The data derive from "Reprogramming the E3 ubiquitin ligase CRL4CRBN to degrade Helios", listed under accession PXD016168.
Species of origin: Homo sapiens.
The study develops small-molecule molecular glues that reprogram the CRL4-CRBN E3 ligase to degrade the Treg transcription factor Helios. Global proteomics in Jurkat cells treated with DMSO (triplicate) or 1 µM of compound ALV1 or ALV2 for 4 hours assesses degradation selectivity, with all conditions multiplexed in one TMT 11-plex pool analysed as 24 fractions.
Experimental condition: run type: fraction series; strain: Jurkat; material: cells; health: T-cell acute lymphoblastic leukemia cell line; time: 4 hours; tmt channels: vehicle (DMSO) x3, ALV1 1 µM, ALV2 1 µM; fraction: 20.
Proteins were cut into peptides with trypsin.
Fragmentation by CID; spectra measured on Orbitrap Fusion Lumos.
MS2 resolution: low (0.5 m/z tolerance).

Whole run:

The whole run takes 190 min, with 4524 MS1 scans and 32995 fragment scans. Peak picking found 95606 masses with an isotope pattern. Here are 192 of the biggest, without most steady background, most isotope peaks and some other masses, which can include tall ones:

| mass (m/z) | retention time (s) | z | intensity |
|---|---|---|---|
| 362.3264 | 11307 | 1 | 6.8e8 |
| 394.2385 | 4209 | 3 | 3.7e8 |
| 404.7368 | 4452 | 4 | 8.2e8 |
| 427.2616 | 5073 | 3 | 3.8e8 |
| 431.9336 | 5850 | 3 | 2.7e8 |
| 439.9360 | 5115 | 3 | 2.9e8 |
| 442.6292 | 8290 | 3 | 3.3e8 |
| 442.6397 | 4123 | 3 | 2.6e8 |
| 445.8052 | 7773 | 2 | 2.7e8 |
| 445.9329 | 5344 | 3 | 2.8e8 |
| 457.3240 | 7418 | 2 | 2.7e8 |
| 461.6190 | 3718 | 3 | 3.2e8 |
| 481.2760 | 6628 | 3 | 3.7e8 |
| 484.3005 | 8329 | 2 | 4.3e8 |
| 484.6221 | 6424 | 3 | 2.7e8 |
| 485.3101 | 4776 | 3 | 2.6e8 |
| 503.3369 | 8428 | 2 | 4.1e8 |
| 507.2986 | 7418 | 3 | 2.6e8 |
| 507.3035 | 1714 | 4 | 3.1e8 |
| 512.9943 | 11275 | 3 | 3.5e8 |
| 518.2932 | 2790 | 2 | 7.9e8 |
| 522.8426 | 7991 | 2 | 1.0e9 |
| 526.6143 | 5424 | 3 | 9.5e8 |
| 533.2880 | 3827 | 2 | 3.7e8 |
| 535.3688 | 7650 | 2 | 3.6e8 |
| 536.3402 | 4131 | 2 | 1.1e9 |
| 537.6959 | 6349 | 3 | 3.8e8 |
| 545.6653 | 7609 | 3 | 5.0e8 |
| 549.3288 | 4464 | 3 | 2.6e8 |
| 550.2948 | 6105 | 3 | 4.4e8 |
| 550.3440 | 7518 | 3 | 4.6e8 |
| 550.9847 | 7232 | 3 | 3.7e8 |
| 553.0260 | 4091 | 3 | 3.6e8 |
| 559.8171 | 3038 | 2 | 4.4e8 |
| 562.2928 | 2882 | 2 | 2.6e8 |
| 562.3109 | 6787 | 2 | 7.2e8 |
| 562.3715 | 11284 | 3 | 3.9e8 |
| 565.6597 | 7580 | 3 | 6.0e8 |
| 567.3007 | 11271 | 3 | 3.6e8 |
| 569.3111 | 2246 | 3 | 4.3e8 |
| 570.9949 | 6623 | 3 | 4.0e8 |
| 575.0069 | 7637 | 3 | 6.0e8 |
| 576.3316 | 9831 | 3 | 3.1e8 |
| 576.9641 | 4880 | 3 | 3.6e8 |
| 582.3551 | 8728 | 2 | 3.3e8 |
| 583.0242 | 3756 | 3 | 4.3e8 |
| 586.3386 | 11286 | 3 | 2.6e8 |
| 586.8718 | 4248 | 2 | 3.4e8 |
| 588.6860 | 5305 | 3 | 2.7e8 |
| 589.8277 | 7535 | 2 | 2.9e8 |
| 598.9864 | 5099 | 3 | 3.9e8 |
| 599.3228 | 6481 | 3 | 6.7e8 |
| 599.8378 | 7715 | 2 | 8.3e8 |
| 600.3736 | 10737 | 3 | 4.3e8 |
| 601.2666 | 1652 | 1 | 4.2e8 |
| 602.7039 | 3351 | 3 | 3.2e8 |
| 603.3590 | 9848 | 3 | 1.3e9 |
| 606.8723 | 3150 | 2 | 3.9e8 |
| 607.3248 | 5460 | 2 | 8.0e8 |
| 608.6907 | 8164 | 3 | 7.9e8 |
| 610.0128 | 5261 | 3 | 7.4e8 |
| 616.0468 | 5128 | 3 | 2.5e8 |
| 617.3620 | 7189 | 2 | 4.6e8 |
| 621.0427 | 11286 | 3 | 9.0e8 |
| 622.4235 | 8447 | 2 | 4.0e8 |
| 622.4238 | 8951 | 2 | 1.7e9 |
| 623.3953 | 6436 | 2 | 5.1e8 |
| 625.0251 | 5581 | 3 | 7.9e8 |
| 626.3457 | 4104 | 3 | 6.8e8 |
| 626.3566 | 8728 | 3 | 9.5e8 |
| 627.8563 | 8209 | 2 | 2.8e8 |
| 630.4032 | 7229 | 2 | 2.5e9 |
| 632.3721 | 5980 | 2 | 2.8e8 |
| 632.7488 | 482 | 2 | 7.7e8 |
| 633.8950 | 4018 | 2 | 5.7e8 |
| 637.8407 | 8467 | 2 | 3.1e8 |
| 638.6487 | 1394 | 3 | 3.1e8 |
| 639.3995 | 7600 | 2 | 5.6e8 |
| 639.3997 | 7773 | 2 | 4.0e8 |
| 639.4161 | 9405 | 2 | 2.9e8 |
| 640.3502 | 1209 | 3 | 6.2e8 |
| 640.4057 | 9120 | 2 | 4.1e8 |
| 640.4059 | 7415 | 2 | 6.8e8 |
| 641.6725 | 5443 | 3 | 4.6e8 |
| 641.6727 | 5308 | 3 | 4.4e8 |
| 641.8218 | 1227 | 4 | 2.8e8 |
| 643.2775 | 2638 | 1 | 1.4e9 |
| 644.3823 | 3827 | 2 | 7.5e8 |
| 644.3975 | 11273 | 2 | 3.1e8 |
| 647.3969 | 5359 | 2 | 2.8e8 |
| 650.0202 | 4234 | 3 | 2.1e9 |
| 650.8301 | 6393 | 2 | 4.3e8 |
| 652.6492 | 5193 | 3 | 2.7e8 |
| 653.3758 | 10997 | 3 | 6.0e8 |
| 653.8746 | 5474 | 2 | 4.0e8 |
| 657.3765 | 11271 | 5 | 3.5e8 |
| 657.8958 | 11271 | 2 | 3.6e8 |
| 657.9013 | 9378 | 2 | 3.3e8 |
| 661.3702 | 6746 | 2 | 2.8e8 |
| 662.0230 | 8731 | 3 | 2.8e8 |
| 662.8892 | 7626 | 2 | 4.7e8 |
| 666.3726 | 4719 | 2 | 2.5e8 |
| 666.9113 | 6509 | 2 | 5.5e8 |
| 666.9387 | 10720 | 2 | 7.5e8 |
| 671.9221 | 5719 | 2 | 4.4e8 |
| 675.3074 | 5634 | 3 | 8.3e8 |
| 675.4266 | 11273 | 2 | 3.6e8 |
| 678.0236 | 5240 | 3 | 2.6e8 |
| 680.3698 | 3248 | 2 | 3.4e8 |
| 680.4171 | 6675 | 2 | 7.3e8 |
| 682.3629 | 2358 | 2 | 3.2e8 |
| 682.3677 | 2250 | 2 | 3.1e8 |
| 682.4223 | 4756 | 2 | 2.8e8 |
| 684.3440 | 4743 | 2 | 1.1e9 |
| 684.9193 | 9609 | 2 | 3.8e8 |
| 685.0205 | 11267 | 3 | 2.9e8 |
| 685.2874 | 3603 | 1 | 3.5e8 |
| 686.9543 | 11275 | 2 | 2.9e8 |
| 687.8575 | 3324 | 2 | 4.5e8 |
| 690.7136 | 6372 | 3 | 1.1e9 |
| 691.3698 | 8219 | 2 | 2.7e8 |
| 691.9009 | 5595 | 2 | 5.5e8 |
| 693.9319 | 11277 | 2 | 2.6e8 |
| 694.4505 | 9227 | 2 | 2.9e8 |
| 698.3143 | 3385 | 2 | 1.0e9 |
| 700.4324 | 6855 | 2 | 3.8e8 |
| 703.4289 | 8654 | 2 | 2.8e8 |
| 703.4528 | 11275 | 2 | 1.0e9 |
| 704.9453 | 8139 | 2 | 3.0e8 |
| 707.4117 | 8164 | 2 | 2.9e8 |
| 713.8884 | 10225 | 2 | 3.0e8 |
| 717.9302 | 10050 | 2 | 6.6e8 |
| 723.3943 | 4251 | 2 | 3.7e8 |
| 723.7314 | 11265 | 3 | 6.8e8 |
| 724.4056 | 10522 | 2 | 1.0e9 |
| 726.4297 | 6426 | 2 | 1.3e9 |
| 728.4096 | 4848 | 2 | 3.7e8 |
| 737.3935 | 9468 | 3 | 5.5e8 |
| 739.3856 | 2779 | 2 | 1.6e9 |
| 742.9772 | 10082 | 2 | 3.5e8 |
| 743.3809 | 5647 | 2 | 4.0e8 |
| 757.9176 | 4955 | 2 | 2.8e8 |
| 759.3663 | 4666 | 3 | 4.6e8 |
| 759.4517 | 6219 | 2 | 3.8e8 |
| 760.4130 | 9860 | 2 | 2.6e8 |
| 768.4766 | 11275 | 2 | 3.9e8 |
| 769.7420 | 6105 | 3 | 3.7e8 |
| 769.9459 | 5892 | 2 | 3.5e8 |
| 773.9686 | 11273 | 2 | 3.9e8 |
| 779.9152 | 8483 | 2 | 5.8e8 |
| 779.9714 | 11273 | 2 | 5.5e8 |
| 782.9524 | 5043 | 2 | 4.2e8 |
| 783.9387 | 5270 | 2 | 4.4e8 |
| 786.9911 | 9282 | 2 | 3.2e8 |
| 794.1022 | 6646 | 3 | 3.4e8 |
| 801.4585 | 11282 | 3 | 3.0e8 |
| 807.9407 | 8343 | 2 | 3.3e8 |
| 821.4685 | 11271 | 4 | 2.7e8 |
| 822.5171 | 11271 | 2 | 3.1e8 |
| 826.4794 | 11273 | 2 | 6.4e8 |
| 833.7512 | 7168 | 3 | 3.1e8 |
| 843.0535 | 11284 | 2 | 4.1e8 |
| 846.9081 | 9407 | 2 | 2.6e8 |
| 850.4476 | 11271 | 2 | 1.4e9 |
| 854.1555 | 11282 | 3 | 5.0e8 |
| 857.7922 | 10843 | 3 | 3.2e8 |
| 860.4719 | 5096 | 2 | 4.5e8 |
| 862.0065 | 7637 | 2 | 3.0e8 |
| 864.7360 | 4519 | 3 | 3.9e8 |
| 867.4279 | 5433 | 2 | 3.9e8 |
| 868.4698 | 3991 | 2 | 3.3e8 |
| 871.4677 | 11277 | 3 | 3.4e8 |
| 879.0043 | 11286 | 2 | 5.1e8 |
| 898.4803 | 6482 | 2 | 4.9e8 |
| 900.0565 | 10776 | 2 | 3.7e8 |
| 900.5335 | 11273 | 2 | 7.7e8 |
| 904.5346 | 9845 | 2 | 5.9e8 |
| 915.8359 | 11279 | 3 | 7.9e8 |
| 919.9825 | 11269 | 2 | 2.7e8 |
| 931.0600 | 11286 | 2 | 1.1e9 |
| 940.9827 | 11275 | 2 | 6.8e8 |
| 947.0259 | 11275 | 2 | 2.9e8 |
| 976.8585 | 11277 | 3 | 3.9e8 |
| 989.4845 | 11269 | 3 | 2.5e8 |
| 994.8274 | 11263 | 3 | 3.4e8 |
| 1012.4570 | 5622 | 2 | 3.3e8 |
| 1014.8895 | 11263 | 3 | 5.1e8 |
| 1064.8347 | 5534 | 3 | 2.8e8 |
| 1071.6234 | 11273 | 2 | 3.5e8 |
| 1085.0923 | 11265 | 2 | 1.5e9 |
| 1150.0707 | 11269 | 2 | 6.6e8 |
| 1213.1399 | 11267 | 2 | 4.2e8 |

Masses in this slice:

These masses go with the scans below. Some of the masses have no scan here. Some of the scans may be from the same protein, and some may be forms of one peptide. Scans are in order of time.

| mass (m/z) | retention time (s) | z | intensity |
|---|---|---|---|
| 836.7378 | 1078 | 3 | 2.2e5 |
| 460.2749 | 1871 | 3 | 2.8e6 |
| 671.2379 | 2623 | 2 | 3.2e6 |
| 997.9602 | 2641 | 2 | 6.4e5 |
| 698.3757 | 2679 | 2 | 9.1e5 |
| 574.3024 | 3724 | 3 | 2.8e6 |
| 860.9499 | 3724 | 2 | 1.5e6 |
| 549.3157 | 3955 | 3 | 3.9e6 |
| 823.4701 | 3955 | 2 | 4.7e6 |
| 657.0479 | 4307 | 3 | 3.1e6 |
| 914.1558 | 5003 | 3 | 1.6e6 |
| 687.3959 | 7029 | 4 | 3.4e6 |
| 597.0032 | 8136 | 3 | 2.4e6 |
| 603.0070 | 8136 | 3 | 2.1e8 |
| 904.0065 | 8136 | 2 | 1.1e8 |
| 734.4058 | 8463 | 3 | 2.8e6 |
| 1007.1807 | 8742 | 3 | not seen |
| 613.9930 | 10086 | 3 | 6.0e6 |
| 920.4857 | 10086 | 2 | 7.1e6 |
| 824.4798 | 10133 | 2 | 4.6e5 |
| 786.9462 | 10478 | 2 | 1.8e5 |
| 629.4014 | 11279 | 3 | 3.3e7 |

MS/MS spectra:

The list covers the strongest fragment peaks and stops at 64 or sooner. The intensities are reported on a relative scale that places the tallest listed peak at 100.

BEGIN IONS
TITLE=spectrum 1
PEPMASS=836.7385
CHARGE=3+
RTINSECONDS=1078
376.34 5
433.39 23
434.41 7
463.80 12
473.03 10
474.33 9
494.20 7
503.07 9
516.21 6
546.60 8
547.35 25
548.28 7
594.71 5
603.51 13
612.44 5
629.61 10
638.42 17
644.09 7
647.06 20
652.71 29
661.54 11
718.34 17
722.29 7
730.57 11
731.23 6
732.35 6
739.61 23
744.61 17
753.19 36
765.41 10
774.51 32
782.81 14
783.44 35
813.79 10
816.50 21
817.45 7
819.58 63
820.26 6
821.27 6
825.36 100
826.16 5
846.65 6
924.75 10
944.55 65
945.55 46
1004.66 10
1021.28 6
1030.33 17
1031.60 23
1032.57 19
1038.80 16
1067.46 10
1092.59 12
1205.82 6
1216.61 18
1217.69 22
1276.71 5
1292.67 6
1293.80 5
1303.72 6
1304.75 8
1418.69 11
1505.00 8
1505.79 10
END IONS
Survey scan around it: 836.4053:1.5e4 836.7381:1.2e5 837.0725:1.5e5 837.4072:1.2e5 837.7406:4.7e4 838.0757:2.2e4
Peak annotations: 376.34 [y1]; 433.39 [y2]; 547.35 [y3]; 661.54 [y4]; 718.34 [y5]; 474.33 [y7^2+]; 1004.66 [y8]; 503.07 [y8^2+]; 546.60 [y9^2+]; 1205.82 [y10]; 603.51 [y10^2+]; 1292.67 [y11]; 647.06 [y11^2+]; 739.61 [y13^2+]; 782.81 [y14^2+]; 944.55 [b8]; 473.03 [b8^2+]; 1031.60 [b9]; 1216.61 [b11]; 1303.72 [b12]; 652.71 [b12^2+]; 753.19 [b14^2+]; 924.75 [b18^2+]; 1038.80 [b20^2+]; 1067.46 [b21^2+]; 816.50 [y6-NH3]; 730.57 [y13-H2O^2+]; 434.41 [y2 isotope]; 548.28 [y3 isotope]; 945.55 [b8 isotope]; 1032.57 [b9 isotope]; 1293.80 [y11 isotope]
Best candidate: [+229.1629]-GPSGTDTVSGQSNSGNN[+0.9840]GNNGK[+229.1629] [85%]; or [+229.1629]-GPSGTDTVSGQSNSGN[+0.9840]NGNNGK[+229.1629] [5%]

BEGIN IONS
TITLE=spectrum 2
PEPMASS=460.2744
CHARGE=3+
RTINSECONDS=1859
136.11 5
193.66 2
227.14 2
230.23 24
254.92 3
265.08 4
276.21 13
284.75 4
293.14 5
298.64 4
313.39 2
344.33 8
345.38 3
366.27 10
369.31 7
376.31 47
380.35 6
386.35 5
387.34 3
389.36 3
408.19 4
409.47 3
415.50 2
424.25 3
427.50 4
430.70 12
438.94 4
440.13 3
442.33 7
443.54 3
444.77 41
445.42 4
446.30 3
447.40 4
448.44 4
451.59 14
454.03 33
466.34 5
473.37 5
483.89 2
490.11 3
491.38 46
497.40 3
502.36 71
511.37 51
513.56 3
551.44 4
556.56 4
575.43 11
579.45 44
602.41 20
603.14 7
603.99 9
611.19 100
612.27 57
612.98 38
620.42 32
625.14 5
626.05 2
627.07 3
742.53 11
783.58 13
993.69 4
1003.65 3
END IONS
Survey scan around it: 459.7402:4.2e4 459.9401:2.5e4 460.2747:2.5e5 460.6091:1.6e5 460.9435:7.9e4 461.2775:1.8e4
Peak annotations: 376.31 [y1]; 491.38 [y2]; 620.42 [y3]; 783.58 [y4]; 993.69 [y6]; 497.40 [y6^2+]; 386.35 [b1]; 380.35 [b4^2+]; 444.77 [b5^2+]; 1003.65 [b6]; 502.36 [b6^2+]; 473.37 [y2-H2O]; 602.41 [y3-H2O]; 466.34 [b2-NH3]; 579.45 [b3-NH3]; 742.53 [b4-NH3]; 136.11 [imm(Y)]
Best candidate: [+229.1629]-RPIYEDK[+229.1629] [99%]

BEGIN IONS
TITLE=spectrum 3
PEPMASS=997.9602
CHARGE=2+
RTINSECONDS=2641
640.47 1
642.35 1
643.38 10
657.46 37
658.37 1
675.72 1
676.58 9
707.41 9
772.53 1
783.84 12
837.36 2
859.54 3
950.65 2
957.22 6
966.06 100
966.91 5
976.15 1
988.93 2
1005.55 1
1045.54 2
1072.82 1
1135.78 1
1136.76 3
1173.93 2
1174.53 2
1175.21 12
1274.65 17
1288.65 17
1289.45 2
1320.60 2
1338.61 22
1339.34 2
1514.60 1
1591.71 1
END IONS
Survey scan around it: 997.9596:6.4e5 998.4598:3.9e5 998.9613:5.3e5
Peak annotations: 657.46 [y7]; 859.54 [y9]; 1045.54 [y11]; 1288.65 [y13]; 707.41 [b4]; 1136.76 [b8]; 1338.61 [b10]; 1320.60 [b10-H2O]; 988.93 [p-H2O^2+]; 658.37 [y7 isotope]
Best candidate: [+229.1629]-SM[+15.9949]QDGWGESDGPVTGAR [90%]

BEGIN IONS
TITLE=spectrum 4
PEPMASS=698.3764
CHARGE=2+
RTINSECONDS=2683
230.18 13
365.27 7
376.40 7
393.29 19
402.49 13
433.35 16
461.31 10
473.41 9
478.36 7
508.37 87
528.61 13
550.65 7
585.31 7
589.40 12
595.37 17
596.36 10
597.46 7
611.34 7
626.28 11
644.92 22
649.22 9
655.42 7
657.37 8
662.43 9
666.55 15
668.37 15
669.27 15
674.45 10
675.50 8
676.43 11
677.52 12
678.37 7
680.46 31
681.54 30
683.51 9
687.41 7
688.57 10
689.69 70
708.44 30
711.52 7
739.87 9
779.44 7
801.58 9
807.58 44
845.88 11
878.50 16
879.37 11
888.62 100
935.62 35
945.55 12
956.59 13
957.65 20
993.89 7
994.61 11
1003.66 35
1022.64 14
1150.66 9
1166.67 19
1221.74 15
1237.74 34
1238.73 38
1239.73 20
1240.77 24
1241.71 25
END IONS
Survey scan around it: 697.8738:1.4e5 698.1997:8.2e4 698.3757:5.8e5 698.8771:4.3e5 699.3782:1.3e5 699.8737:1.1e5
Peak annotations: 461.31 [y4]; 589.40 [y5]; 688.57 [y6]; 801.58 [y7]; 888.62 [y8]; 1003.66 [y9]; 393.29 [b1]; 508.37 [b2]; 595.37 [b3]; 708.44 [b4]; 807.58 [b5]; 935.62 [b6]; 1022.64 [b7]; 1150.66 [b8]; 1221.74 [b9]; 365.27 [a1]; 680.46 [a4]; 994.61 [a7]; 689.69 [p-H2O^2+]
Best candidate: [+229.1629]-YDSLVQSQAR [99%]

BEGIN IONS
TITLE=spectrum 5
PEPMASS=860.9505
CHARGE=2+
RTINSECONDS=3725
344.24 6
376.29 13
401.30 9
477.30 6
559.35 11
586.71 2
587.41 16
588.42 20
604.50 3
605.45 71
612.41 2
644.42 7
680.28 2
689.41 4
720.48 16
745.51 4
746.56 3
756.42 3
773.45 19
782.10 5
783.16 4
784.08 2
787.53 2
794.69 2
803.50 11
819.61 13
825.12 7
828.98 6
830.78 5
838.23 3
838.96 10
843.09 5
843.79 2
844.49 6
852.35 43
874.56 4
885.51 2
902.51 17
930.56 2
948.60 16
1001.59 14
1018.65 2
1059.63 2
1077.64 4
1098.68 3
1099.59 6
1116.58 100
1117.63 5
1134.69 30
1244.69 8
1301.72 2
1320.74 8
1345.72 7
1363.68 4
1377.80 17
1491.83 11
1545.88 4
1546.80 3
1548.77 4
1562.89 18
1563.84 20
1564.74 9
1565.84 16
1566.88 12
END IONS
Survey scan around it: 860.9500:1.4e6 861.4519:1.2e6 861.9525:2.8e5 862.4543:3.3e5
Peak annotations: 376.29 [y1]; 477.30 [y2]; 605.45 [y3]; 720.48 [y4]; 819.61 [y5]; 948.60 [y6]; 1077.64 [y7]; 1134.69 [y8]; 1320.74 [y9]; 1377.80 [y10]; 689.41 [y10^2+]; 344.24 [b1]; 401.30 [b2]; 587.41 [b3]; 644.42 [b4]; 773.45 [b5]; 902.51 [b6]; 1001.59 [b7]; 1116.58 [b8]; 1244.69 [b9]; 1345.72 [b10]; 588.42 [y3-NH3]; 930.56 [y6-H2O]; 1059.63 [y7-H2O]; 756.42 [b5-NH3]; 885.51 [b6-NH3]; 1098.68 [b8-H2O]; 1099.59 [b8-NH3]; 559.35 [a3]; 745.51 [a5]; 874.56 [a6]; 852.35 [p-H2O^2+]
Best candidate: [+229.1629]-NGWGEEVDQTK[+229.1629] [99%]

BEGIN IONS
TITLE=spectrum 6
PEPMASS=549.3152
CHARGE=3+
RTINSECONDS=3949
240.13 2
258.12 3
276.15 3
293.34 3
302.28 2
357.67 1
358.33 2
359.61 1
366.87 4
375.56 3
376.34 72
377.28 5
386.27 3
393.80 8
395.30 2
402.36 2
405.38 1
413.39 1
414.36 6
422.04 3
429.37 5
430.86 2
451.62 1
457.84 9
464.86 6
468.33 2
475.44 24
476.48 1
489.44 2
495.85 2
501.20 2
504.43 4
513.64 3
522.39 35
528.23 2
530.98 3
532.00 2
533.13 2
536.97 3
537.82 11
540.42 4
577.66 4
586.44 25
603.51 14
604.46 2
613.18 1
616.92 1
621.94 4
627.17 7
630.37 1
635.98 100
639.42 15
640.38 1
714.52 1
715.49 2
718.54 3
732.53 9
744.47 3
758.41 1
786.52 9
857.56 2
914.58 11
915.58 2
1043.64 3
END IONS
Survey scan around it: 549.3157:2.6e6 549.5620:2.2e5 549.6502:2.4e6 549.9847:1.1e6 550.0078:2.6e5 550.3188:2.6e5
Peak annotations: 376.34 [y1]; 475.44 [y2]; 603.51 [y3]; 302.28 [y3^2+]; 732.53 [y4]; 366.87 [y4^2+]; 430.86 [y5^2+]; 504.43 [y6^2+]; 414.36 [b2]; 639.42 [b4]; 786.52 [b5]; 393.80 [b5^2+]; 914.58 [b6]; 457.84 [b6^2+]; 1043.64 [b7]; 522.39 [b7^2+]; 635.98 [b9^2+]; 358.33 [y1-H2O]; 715.49 [y4-NH3]; 386.27 [a2]; 586.44 [b8^2+ or y3-NH3]; 377.28 [y1 isotope]; 476.48 [y2 isotope]; 604.46 [y3 isotope]; 640.38 [b4 isotope]; 915.58 [b6 isotope]
Best candidate: [+229.1629]-PSPQFQEQVK[+229.1629] [99%]

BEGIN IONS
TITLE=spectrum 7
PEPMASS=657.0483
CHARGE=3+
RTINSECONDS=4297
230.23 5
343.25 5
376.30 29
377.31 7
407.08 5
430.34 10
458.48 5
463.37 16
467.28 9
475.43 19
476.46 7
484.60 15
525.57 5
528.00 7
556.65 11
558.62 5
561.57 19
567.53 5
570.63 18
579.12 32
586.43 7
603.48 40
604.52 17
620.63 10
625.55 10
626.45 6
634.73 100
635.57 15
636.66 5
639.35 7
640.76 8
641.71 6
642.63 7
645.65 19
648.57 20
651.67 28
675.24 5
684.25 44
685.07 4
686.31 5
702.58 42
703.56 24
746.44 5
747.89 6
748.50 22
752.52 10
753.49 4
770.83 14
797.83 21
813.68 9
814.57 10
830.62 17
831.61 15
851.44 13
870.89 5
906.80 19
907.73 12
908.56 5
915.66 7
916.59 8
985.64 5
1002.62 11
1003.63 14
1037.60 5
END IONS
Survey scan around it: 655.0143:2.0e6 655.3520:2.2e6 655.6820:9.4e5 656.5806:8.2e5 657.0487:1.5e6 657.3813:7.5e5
Peak annotations: 376.30 [y1]; 475.43 [y2]; 603.48 [y3]; 702.58 [y4]; 830.62 [y5]; 484.60 [y6^2+]; 528.00 [y7^2+]; 770.83 [y11^2+]; 343.25 [b1]; 430.34 [b2]; 752.52 [b5]; 915.66 [b6]; 1002.62 [b7]; 570.63 [b8^2+]; 634.73 [b9^2+]; 684.25 [b10^2+]; 747.89 [b11^2+]; 797.83 [b12^2+]; 586.43 [y3-NH3]; 985.64 [b7-NH3]; 561.57 [b8-H2O^2+]; 625.55 [b9-H2O^2+]; 377.31 [y1 isotope]; 476.46 [y2 isotope]; 604.52 [y3 isotope]; 703.56 [y4 isotope]; 753.49 [b5 isotope]
Best candidate: [+229.1629]-LSPPQYSHQVQVK[+229.1629] [99%]

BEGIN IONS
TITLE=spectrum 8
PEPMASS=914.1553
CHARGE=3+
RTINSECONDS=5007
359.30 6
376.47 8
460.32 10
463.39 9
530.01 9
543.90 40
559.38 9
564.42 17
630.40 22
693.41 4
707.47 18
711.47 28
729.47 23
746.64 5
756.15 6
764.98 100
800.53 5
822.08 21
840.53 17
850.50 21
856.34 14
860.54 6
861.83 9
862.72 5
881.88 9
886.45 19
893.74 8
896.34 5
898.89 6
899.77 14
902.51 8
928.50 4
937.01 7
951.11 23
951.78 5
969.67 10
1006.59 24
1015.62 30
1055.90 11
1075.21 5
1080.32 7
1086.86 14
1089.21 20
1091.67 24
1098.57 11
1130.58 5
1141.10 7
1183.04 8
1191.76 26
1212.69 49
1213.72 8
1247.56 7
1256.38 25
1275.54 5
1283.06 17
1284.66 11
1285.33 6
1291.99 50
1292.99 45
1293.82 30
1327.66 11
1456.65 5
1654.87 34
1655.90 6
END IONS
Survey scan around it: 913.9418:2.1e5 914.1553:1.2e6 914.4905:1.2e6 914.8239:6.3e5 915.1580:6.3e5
Peak annotations: 376.47 [y1]; 463.39 [y2]; 564.42 [y3]; 711.47 [y4]; 840.53 [y5]; 969.67 [y6]; 1098.57 [y7]; 1212.69 [y8]; 1327.66 [y9]; 1456.65 [y10]; 1654.87 [y12]; 1091.67 [y15^2+]; 1141.10 [y16^2+]; 1191.76 [y17^2+]; 359.30 [b1]; 460.32 [b2]; 559.38 [b3]; 630.40 [b4]; 729.47 [b5]; 1086.86 [b6]; 543.90 [b6^2+]; 707.47 [b9^2+]; 764.98 [b10^2+]; 822.08 [b11^2+]; 886.45 [b12^2+]; 951.11 [b13^2+]; 1015.62 [b14^2+]; 1089.21 [b15^2+]; 693.41 [y4-H2O]; 756.15 [b10-H2O^2+]; 1080.32 [b15-H2O^2+]; 1130.58 [b16-H2O^2+]; 1006.59 [y13^2+ or b14-H2O^2+]; 1213.72 [y8 isotope]; 1655.90 [y12 isotope]
Best candidate: [+229.1629]-ETVAVK[+229.1629]PTEN[+0.9840]NEEEFTSK[+229.1629] [75%]; or [+229.1629]-ETVAVK[+229.1629]PTENN[+0.9840]EEEFTSK[+229.1629] [20%]

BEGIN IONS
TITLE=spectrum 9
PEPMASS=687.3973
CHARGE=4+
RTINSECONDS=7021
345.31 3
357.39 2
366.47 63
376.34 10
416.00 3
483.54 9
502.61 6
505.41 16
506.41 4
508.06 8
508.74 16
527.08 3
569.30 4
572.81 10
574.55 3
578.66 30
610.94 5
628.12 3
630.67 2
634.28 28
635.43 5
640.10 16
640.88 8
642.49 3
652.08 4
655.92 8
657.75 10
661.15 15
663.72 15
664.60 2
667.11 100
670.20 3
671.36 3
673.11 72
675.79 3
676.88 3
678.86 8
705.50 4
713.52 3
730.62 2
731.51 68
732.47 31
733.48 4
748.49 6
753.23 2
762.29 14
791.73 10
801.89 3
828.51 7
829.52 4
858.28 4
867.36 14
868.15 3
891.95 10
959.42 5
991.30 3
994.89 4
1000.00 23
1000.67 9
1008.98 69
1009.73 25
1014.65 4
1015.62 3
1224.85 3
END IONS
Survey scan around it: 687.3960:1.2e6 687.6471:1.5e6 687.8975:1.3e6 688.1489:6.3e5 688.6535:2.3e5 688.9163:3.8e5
Peak annotations: 376.34 [y1]; 505.41 [y2]; 634.28 [y3]; 731.51 [y4]; 366.47 [y4^2+]; 416.00 [y5^2+]; 1014.65 [y7]; 508.06 [y7^2+]; 1224.85 [y9]; 791.73 [y10^2+]; 891.95 [y12^2+]; 345.31 [b1]; 642.49 [b4]; 828.51 [b6]; 483.54 [b7^2+]; 762.29 [b10^2+]; 508.74 [b10^3+]; 867.36 [b12^2+]; 578.66 [b12^3+]; 640.10 [b14^3+]; 1008.98 [b15^2+]; 673.11 [b15^3+]; 1000.00 [b15-H2O^2+ or b15-NH3^2+]; 506.41 [y2 isotope]; 635.43 [y3 isotope]; 732.47 [y4 isotope]; 829.52 [b6 isotope]
Best candidate: [+229.1629]-DPLSAN[+0.9840]HSLK[+229.1629]PLPSVPEEK[+229.1629] [95%]

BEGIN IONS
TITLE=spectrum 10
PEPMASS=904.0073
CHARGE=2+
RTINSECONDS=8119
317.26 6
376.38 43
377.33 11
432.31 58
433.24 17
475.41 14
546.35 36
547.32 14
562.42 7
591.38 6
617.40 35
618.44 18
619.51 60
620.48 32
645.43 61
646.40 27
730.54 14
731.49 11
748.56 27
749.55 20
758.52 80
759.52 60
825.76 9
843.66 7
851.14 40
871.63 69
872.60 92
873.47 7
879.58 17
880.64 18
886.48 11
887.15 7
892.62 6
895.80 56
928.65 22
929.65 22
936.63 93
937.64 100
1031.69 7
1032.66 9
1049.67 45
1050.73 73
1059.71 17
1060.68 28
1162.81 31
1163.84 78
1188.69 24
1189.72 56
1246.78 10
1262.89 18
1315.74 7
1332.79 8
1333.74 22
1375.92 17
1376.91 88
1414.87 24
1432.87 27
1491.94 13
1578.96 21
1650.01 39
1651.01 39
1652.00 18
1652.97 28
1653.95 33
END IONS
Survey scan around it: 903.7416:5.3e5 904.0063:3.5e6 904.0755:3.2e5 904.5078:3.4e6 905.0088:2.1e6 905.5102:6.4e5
Peak annotations: 376.38 [y1]; 475.41 [y2]; 562.42 [y3]; 619.51 [y4]; 748.56 [y5]; 879.58 [y6]; 936.63 [y7]; 1049.67 [y8]; 1162.81 [y9]; 1375.92 [y11]; 317.26 [b1]; 432.31 [b2]; 546.35 [b3]; 645.43 [b4]; 758.52 [b5]; 871.63 [b6]; 928.65 [b7]; 1059.71 [b8]; 1188.69 [b9]; 1332.79 [b11]; 1032.66 [y8-NH3]; 1315.74 [b11-NH3]; 1414.87 [b12-NH3]; 617.40 [a4]; 843.66 [a6]; 730.54 [a5 or y5-H2O]; 377.33 [y1 isotope]; 433.24 [b2 isotope]; 547.32 [b3 isotope]; 620.48 [y4 isotope]; 646.40 [b4 isotope]
Best candidate: [+229.1629]-SDNVLLGMEGSVK[+229.1629] [99%]

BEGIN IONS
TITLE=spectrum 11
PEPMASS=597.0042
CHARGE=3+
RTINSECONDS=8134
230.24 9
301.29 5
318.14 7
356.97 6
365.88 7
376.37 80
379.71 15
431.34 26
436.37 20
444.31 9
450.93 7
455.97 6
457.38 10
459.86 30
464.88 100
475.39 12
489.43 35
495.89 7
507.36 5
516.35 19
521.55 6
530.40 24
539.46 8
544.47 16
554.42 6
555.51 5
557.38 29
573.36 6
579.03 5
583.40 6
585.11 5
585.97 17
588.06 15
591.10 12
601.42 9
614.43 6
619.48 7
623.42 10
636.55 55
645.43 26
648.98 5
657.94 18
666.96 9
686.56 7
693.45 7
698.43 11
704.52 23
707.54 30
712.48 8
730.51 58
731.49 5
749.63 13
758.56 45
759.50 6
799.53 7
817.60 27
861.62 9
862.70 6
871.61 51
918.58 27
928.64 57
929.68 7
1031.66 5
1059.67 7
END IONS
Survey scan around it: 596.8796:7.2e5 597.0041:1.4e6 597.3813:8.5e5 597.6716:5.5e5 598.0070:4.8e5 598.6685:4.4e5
Relative to scan 10, this peptide measures about 18.01 Da lighter. Recurring here: that scan's b4, b5, b6, b7, b8, y1 and y2. Shifted by that mass: that scan's y3 to 544.47, y4 to 601.42, y5 to 730.51, y6 to 861.62, y7 to 918.58.
Peak annotations: 376.37 [y1]; 475.39 [y2]; 544.47 [y3]; 601.42 [y4]; 301.29 [y4^2+]; 730.51 [y5]; 365.88 [y5^2+]; 861.62 [y6]; 431.34 [y6^2+]; 918.58 [y7]; 459.86 [y7^2+]; 1031.66 [y8]; 516.35 [y8^2+]; 645.43 [b4]; 758.56 [b5]; 871.61 [b6]; 436.37 [b6^2+]; 928.64 [b7]; 464.88 [b7^2+]; 1059.67 [b8]; 530.40 [b8^2+]; 623.42 [b10^2+]; 657.94 [b11^2+]; 707.54 [b12^2+]; 457.38 [y2-H2O]; 583.40 [y4-H2O]; 712.48 [y5-H2O]; 450.93 [y7-H2O^2+]; 507.36 [y8-H2O^2+]; 455.97 [b7-H2O^2+]; 521.55 [b8-H2O^2+]; 585.97 [b9-H2O^2+]; 648.98 [b11-H2O^2+]; 698.43 [b12-H2O^2+]; 591.10 [p-H2O^3+]; 731.49 [y5 isotope]; 759.50 [b5 isotope]; 862.70 [y6 isotope]; 929.68 [b7 isotope]
Best candidate: [+229.1629]-SDNVLLGMEGS[-18.0106]VK[+229.1629] [75%]; or [+229.1629]-SDNVLLGME[-18.0106]GSVK[+229.1629] [10%]

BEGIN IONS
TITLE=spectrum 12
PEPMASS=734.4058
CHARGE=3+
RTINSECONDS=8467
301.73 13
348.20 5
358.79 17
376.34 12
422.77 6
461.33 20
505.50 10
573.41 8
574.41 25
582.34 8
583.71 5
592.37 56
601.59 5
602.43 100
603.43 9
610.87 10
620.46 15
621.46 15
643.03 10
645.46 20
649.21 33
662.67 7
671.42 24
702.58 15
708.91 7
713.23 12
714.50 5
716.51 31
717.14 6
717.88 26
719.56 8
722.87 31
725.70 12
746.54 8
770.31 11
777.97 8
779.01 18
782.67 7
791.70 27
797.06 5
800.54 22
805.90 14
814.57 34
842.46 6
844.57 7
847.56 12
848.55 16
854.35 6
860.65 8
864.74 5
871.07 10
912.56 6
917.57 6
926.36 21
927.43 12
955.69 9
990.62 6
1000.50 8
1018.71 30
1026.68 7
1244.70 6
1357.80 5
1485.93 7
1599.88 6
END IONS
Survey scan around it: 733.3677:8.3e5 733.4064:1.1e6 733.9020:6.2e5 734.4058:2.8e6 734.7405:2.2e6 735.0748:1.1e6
Peak annotations: 376.34 [y1]; 505.50 [y2]; 602.43 [y3]; 301.73 [y3^2+]; 716.51 [y4]; 358.79 [y4^2+]; 844.57 [y5]; 422.77 [y5^2+]; 592.37 [y8^2+]; 643.03 [y9^2+]; 671.42 [y10^2+]; 779.01 [y12^2+]; 814.57 [y13^2+]; 871.07 [y14^2+]; 348.20 [b3]; 461.33 [b4]; 574.41 [b5]; 645.46 [b6]; 746.54 [b7]; 860.65 [b8]; 917.57 [b9]; 1018.71 [b10]; 1244.70 [b12]; 1357.80 [b13]; 1485.93 [b14]; 1599.88 [b15]; 800.54 [b15^2+]; 719.56 [y11-H2O^2+]; 842.46 [b8-H2O]; 791.70 [b15-H2O^2+]; 603.43 [y3 isotope]
Best candidate: ALYLIATNGTPELQNPEK[+229.1629] [99%]

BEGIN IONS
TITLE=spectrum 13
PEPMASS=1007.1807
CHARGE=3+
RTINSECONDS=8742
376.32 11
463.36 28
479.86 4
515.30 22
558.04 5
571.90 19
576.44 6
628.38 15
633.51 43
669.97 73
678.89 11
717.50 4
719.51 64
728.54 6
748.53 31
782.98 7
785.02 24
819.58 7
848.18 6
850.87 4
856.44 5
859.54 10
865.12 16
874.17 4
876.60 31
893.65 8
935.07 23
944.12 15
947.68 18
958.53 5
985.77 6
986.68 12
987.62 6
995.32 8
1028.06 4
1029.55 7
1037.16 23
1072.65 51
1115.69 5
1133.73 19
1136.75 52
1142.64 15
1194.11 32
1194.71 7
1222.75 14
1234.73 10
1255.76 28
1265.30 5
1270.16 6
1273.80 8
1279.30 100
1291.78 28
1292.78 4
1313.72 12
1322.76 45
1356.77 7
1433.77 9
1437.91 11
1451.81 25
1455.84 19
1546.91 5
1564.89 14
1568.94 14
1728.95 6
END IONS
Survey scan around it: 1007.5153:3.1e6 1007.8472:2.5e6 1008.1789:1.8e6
Peak annotations: 376.32 [y1]; 463.36 [y2]; 576.44 [y3]; 633.51 [y4]; 748.53 [y5]; 876.60 [y6]; 947.68 [y7]; 1133.73 [y9]; 1234.73 [y10]; 1291.78 [y11]; 1451.81 [y12]; 1564.89 [y13]; 782.98 [y13^2+]; 958.53 [b6]; 479.86 [b6^2+]; 1029.55 [b7]; 515.30 [b7^2+]; 1142.64 [b8]; 571.90 [b8^2+]; 1255.76 [b9]; 628.38 [b9^2+]; 1356.77 [b10]; 678.89 [b10^2+]; 1455.84 [b11]; 728.54 [b11^2+]; 1568.94 [b12]; 785.02 [b12^2+]; 1728.95 [b13]; 865.12 [b13^2+]; 893.65 [b14^2+]; 944.12 [b15^2+]; 1037.16 [b17^2+]; 1072.65 [b18^2+]; 1136.75 [b19^2+]; 1194.11 [b20^2+]; 1222.75 [b21^2+]; 1279.30 [b22^2+]; 1322.76 [b23^2+]; 859.54 [y6-NH3]; 986.68 [y8-H2O]; 1115.69 [y9-H2O]; 1273.80 [y11-H2O]; 1433.77 [y12-H2O]; 717.50 [y12-H2O^2+]; 1546.91 [y13-H2O]; 874.17 [y15-H2O^2+]; 1437.91 [b11-H2O]; 935.07 [b15-H2O^2+]; 1028.06 [b17-H2O^2+]; 1270.16 [b22-H2O^2+]; 1313.72 [b23-H2O^2+]; 1292.78 [y11 isotope]
Best candidate: [+229.1629]-HSQC[+57.0215]SEAIITVLC[+57.0215]GTEGAQDGLSK[+229.1629] [99%]

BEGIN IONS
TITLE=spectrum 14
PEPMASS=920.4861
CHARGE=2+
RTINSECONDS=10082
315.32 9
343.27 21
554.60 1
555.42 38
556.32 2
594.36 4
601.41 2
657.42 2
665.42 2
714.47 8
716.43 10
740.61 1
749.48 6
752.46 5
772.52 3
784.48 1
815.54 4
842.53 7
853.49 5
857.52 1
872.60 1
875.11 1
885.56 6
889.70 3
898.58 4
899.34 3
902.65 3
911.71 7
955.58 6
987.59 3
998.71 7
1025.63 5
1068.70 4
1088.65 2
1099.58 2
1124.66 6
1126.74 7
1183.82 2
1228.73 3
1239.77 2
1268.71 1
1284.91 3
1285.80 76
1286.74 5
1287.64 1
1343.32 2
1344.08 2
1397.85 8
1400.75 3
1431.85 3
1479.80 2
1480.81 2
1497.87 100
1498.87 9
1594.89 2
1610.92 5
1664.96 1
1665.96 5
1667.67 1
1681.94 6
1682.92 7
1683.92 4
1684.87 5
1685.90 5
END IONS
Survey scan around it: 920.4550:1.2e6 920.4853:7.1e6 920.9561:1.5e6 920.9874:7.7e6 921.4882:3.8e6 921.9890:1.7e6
Peak annotations: 657.42 [y5]; 714.47 [y6]; 842.53 [y7]; 955.58 [y8]; 1068.70 [y9]; 1228.73 [y10]; 1285.80 [y11]; 1400.75 [y12]; 1497.87 [y13]; 749.48 [y13^2+]; 343.27 [b1]; 555.42 [b3]; 772.52 [b5]; 885.56 [b6]; 998.71 [b7]; 1126.74 [b8]; 1183.82 [b9]; 1284.91 [b10]; 1431.85 [b11]; 1594.89 [b12]; 1665.96 [b13]; 1479.80 [y13-H2O]; 594.36 [b4-H2O]; 315.32 [a1]; 911.71 [p-H2O^2+]; 1286.74 [y11 isotope]; 1498.87 [y13 isotope]
Best candidate: [+229.1629]-LPDGC[+57.0215]LLQGTFYAR [99%]

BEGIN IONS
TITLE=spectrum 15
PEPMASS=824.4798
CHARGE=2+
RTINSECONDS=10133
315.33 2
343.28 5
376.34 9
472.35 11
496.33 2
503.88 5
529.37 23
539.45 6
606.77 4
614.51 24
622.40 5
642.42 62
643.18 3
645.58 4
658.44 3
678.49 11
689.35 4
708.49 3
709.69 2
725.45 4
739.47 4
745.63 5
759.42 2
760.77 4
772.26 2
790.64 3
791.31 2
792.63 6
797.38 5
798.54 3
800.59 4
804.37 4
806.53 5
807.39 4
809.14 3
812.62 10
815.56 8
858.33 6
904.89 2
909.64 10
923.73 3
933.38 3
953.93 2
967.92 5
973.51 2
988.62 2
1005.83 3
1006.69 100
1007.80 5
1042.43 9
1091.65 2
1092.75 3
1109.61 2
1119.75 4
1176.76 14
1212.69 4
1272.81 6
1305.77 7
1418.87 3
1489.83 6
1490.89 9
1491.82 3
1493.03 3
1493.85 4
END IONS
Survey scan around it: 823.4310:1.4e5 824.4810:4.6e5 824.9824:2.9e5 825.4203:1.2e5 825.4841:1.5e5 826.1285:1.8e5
Peak annotations: 376.34 [y1]; 539.45 [y2]; 725.45 [y3]; 812.62 [y4]; 909.64 [y5]; 1006.69 [y6]; 503.88 [y6^2+]; 1119.75 [y7]; 1176.76 [y8]; 1305.77 [y9]; 343.28 [b1]; 472.35 [b2]; 529.37 [b3]; 642.42 [b4]; 739.47 [b5]; 923.73 [b7]; 1109.61 [b8]; 1272.81 [b9]; 708.49 [y3-NH3]; 988.62 [y6-H2O]; 1091.65 [b8-H2O]; 315.33 [a1]; 614.51 [a4]; 815.56 [p-H2O^2+]; 1007.80 [y6 isotope]
Best candidate: [+229.1629]-LEGLPPSWYK[+229.1629] [99%]

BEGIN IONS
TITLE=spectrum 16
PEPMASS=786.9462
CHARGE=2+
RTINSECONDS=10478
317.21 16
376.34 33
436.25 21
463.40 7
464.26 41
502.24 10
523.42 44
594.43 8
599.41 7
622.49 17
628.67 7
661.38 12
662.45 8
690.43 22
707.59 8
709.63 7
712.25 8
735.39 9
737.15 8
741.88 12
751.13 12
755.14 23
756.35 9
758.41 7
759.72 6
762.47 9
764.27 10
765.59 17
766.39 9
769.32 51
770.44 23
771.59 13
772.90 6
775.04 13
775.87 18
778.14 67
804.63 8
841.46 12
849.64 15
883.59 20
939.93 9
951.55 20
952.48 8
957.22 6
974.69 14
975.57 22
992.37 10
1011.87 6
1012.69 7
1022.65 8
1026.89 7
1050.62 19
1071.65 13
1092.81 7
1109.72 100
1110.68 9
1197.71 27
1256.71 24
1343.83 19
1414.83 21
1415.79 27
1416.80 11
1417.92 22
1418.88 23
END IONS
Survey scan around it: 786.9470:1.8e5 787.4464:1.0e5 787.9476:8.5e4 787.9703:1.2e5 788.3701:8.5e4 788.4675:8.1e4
Peak annotations: 376.34 [y1]; 523.42 [y2]; 622.49 [y3]; 769.32 [y4]; 883.59 [y5]; 1012.69 [y6]; 1109.72 [y7]; 1256.71 [y8]; 317.21 [b1]; 464.26 [b2]; 690.43 [b4]; 804.63 [b5]; 951.55 [b6]; 1050.62 [b7]; 1197.71 [b8]; 436.25 [a2]; 1022.65 [a7]; 778.14 [p-H2O^2+]; 770.44 [y4 isotope]; 952.48 [b6 isotope]; 1110.68 [y7 isotope]
Best candidate: [+229.1629]-SFPENFVFK[+229.1629] [99%]

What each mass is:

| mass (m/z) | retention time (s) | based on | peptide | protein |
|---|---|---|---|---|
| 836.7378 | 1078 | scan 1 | [+229.1629]-GPSGTDTVSGQSNSGNN[+0.9840]GNNGK[+229.1629] (site uncertain) | TNRC6B |
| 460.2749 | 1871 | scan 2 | [+229.1629]-RPIYEDK[+229.1629] | EIF5B |
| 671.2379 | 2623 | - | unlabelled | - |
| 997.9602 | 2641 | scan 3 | [+229.1629]-SM[+15.9949]QDGWGESDGPVTGAR | TNRC6B |
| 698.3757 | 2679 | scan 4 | [+229.1629]-YDSLVQSQAR | CDK5RAP2 |
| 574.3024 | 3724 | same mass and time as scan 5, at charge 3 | [+229.1629]-NGWGEEVDQTK[+229.1629] | TNRC6B |
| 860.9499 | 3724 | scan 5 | [+229.1629]-NGWGEEVDQTK[+229.1629] | TNRC6B |
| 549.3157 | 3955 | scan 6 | [+229.1629]-PSPQFQEQVK[+229.1629] | OAS3 |
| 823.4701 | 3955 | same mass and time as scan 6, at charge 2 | [+229.1629]-PSPQFQEQVK[+229.1629] | OAS3 |
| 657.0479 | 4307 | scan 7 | [+229.1629]-LSPPQYSHQVQVK[+229.1629] | FOXP4 |
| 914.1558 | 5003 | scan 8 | [+229.1629]-ETVAVK[+229.1629]PTEN[+0.9840]NEEEFTSK[+229.1629] (site uncertain) | EIF5B |
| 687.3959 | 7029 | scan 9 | [+229.1629]-DPLSAN[+0.9840]HSLK[+229.1629]PLPSVPEEK[+229.1629] | PAK2 |
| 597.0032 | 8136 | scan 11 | [+229.1629]-SDNVLLGMEGS[-18.0106]VK[+229.1629] (site uncertain) | PAK2 |
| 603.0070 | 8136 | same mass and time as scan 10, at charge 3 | [+229.1629]-SDNVLLGMEGSVK[+229.1629] | PAK2 |
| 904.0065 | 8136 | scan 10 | [+229.1629]-SDNVLLGMEGSVK[+229.1629] | PAK2 |
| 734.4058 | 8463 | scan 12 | ALYLIATNGTPELQNPEK[+229.1629] | PAK2 (or a close relative) |
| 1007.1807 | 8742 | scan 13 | [+229.1629]-HSQC[+57.0215]SEAIITVLC[+57.0215]GTEGAQDGLSK[+229.1629] | CDK5RAP2 |
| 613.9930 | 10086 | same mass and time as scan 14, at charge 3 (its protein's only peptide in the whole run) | [+229.1629]-LPDGC[+57.0215]LLQGTFYAR | UBXN6 (rests on one peptide) |
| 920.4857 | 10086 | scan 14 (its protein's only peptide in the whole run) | [+229.1629]-LPDGC[+57.0215]LLQGTFYAR | UBXN6 (rests on one peptide) |
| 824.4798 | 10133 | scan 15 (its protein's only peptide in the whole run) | [+229.1629]-LEGLPPSWYK[+229.1629] | PQBP1 (rests on one peptide) |
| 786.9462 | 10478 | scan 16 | [+229.1629]-SFPENFVFK[+229.1629] | POLE |
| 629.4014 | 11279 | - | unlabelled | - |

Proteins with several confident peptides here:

- Scans 1, 3 and 5: 3 peptides of Trinucleotide repeat-containing gene 6B protein (TNRC6B, Q9UPQ9). These scans cover residues 430-451, 747-757 and 992-1008 of its 1833 residues.
- Scans 2 and 8: 2 peptides of Eukaryotic translation initiation factor 5B (EIF5B, O60841). These scans cover residues 77-94 and 443-449 of its 1220 residues.
- Scans 4 and 13: 2 peptides of CDK5 regulatory subunit-associated protein 2 (CDK5RAP2, Q96SN8). These scans cover residues 1136-1159 and 1242-1251 of its 1893 residues.
- Scans 9, 10, 11 and 12: 3 peptides of Serine/threonine-protein kinase PAK 2 (PAK2, Q13177). These scans cover residues 29-47, 371-383 and 451-468 of its 524 residues. 1 of the peptides could also come from a close relative.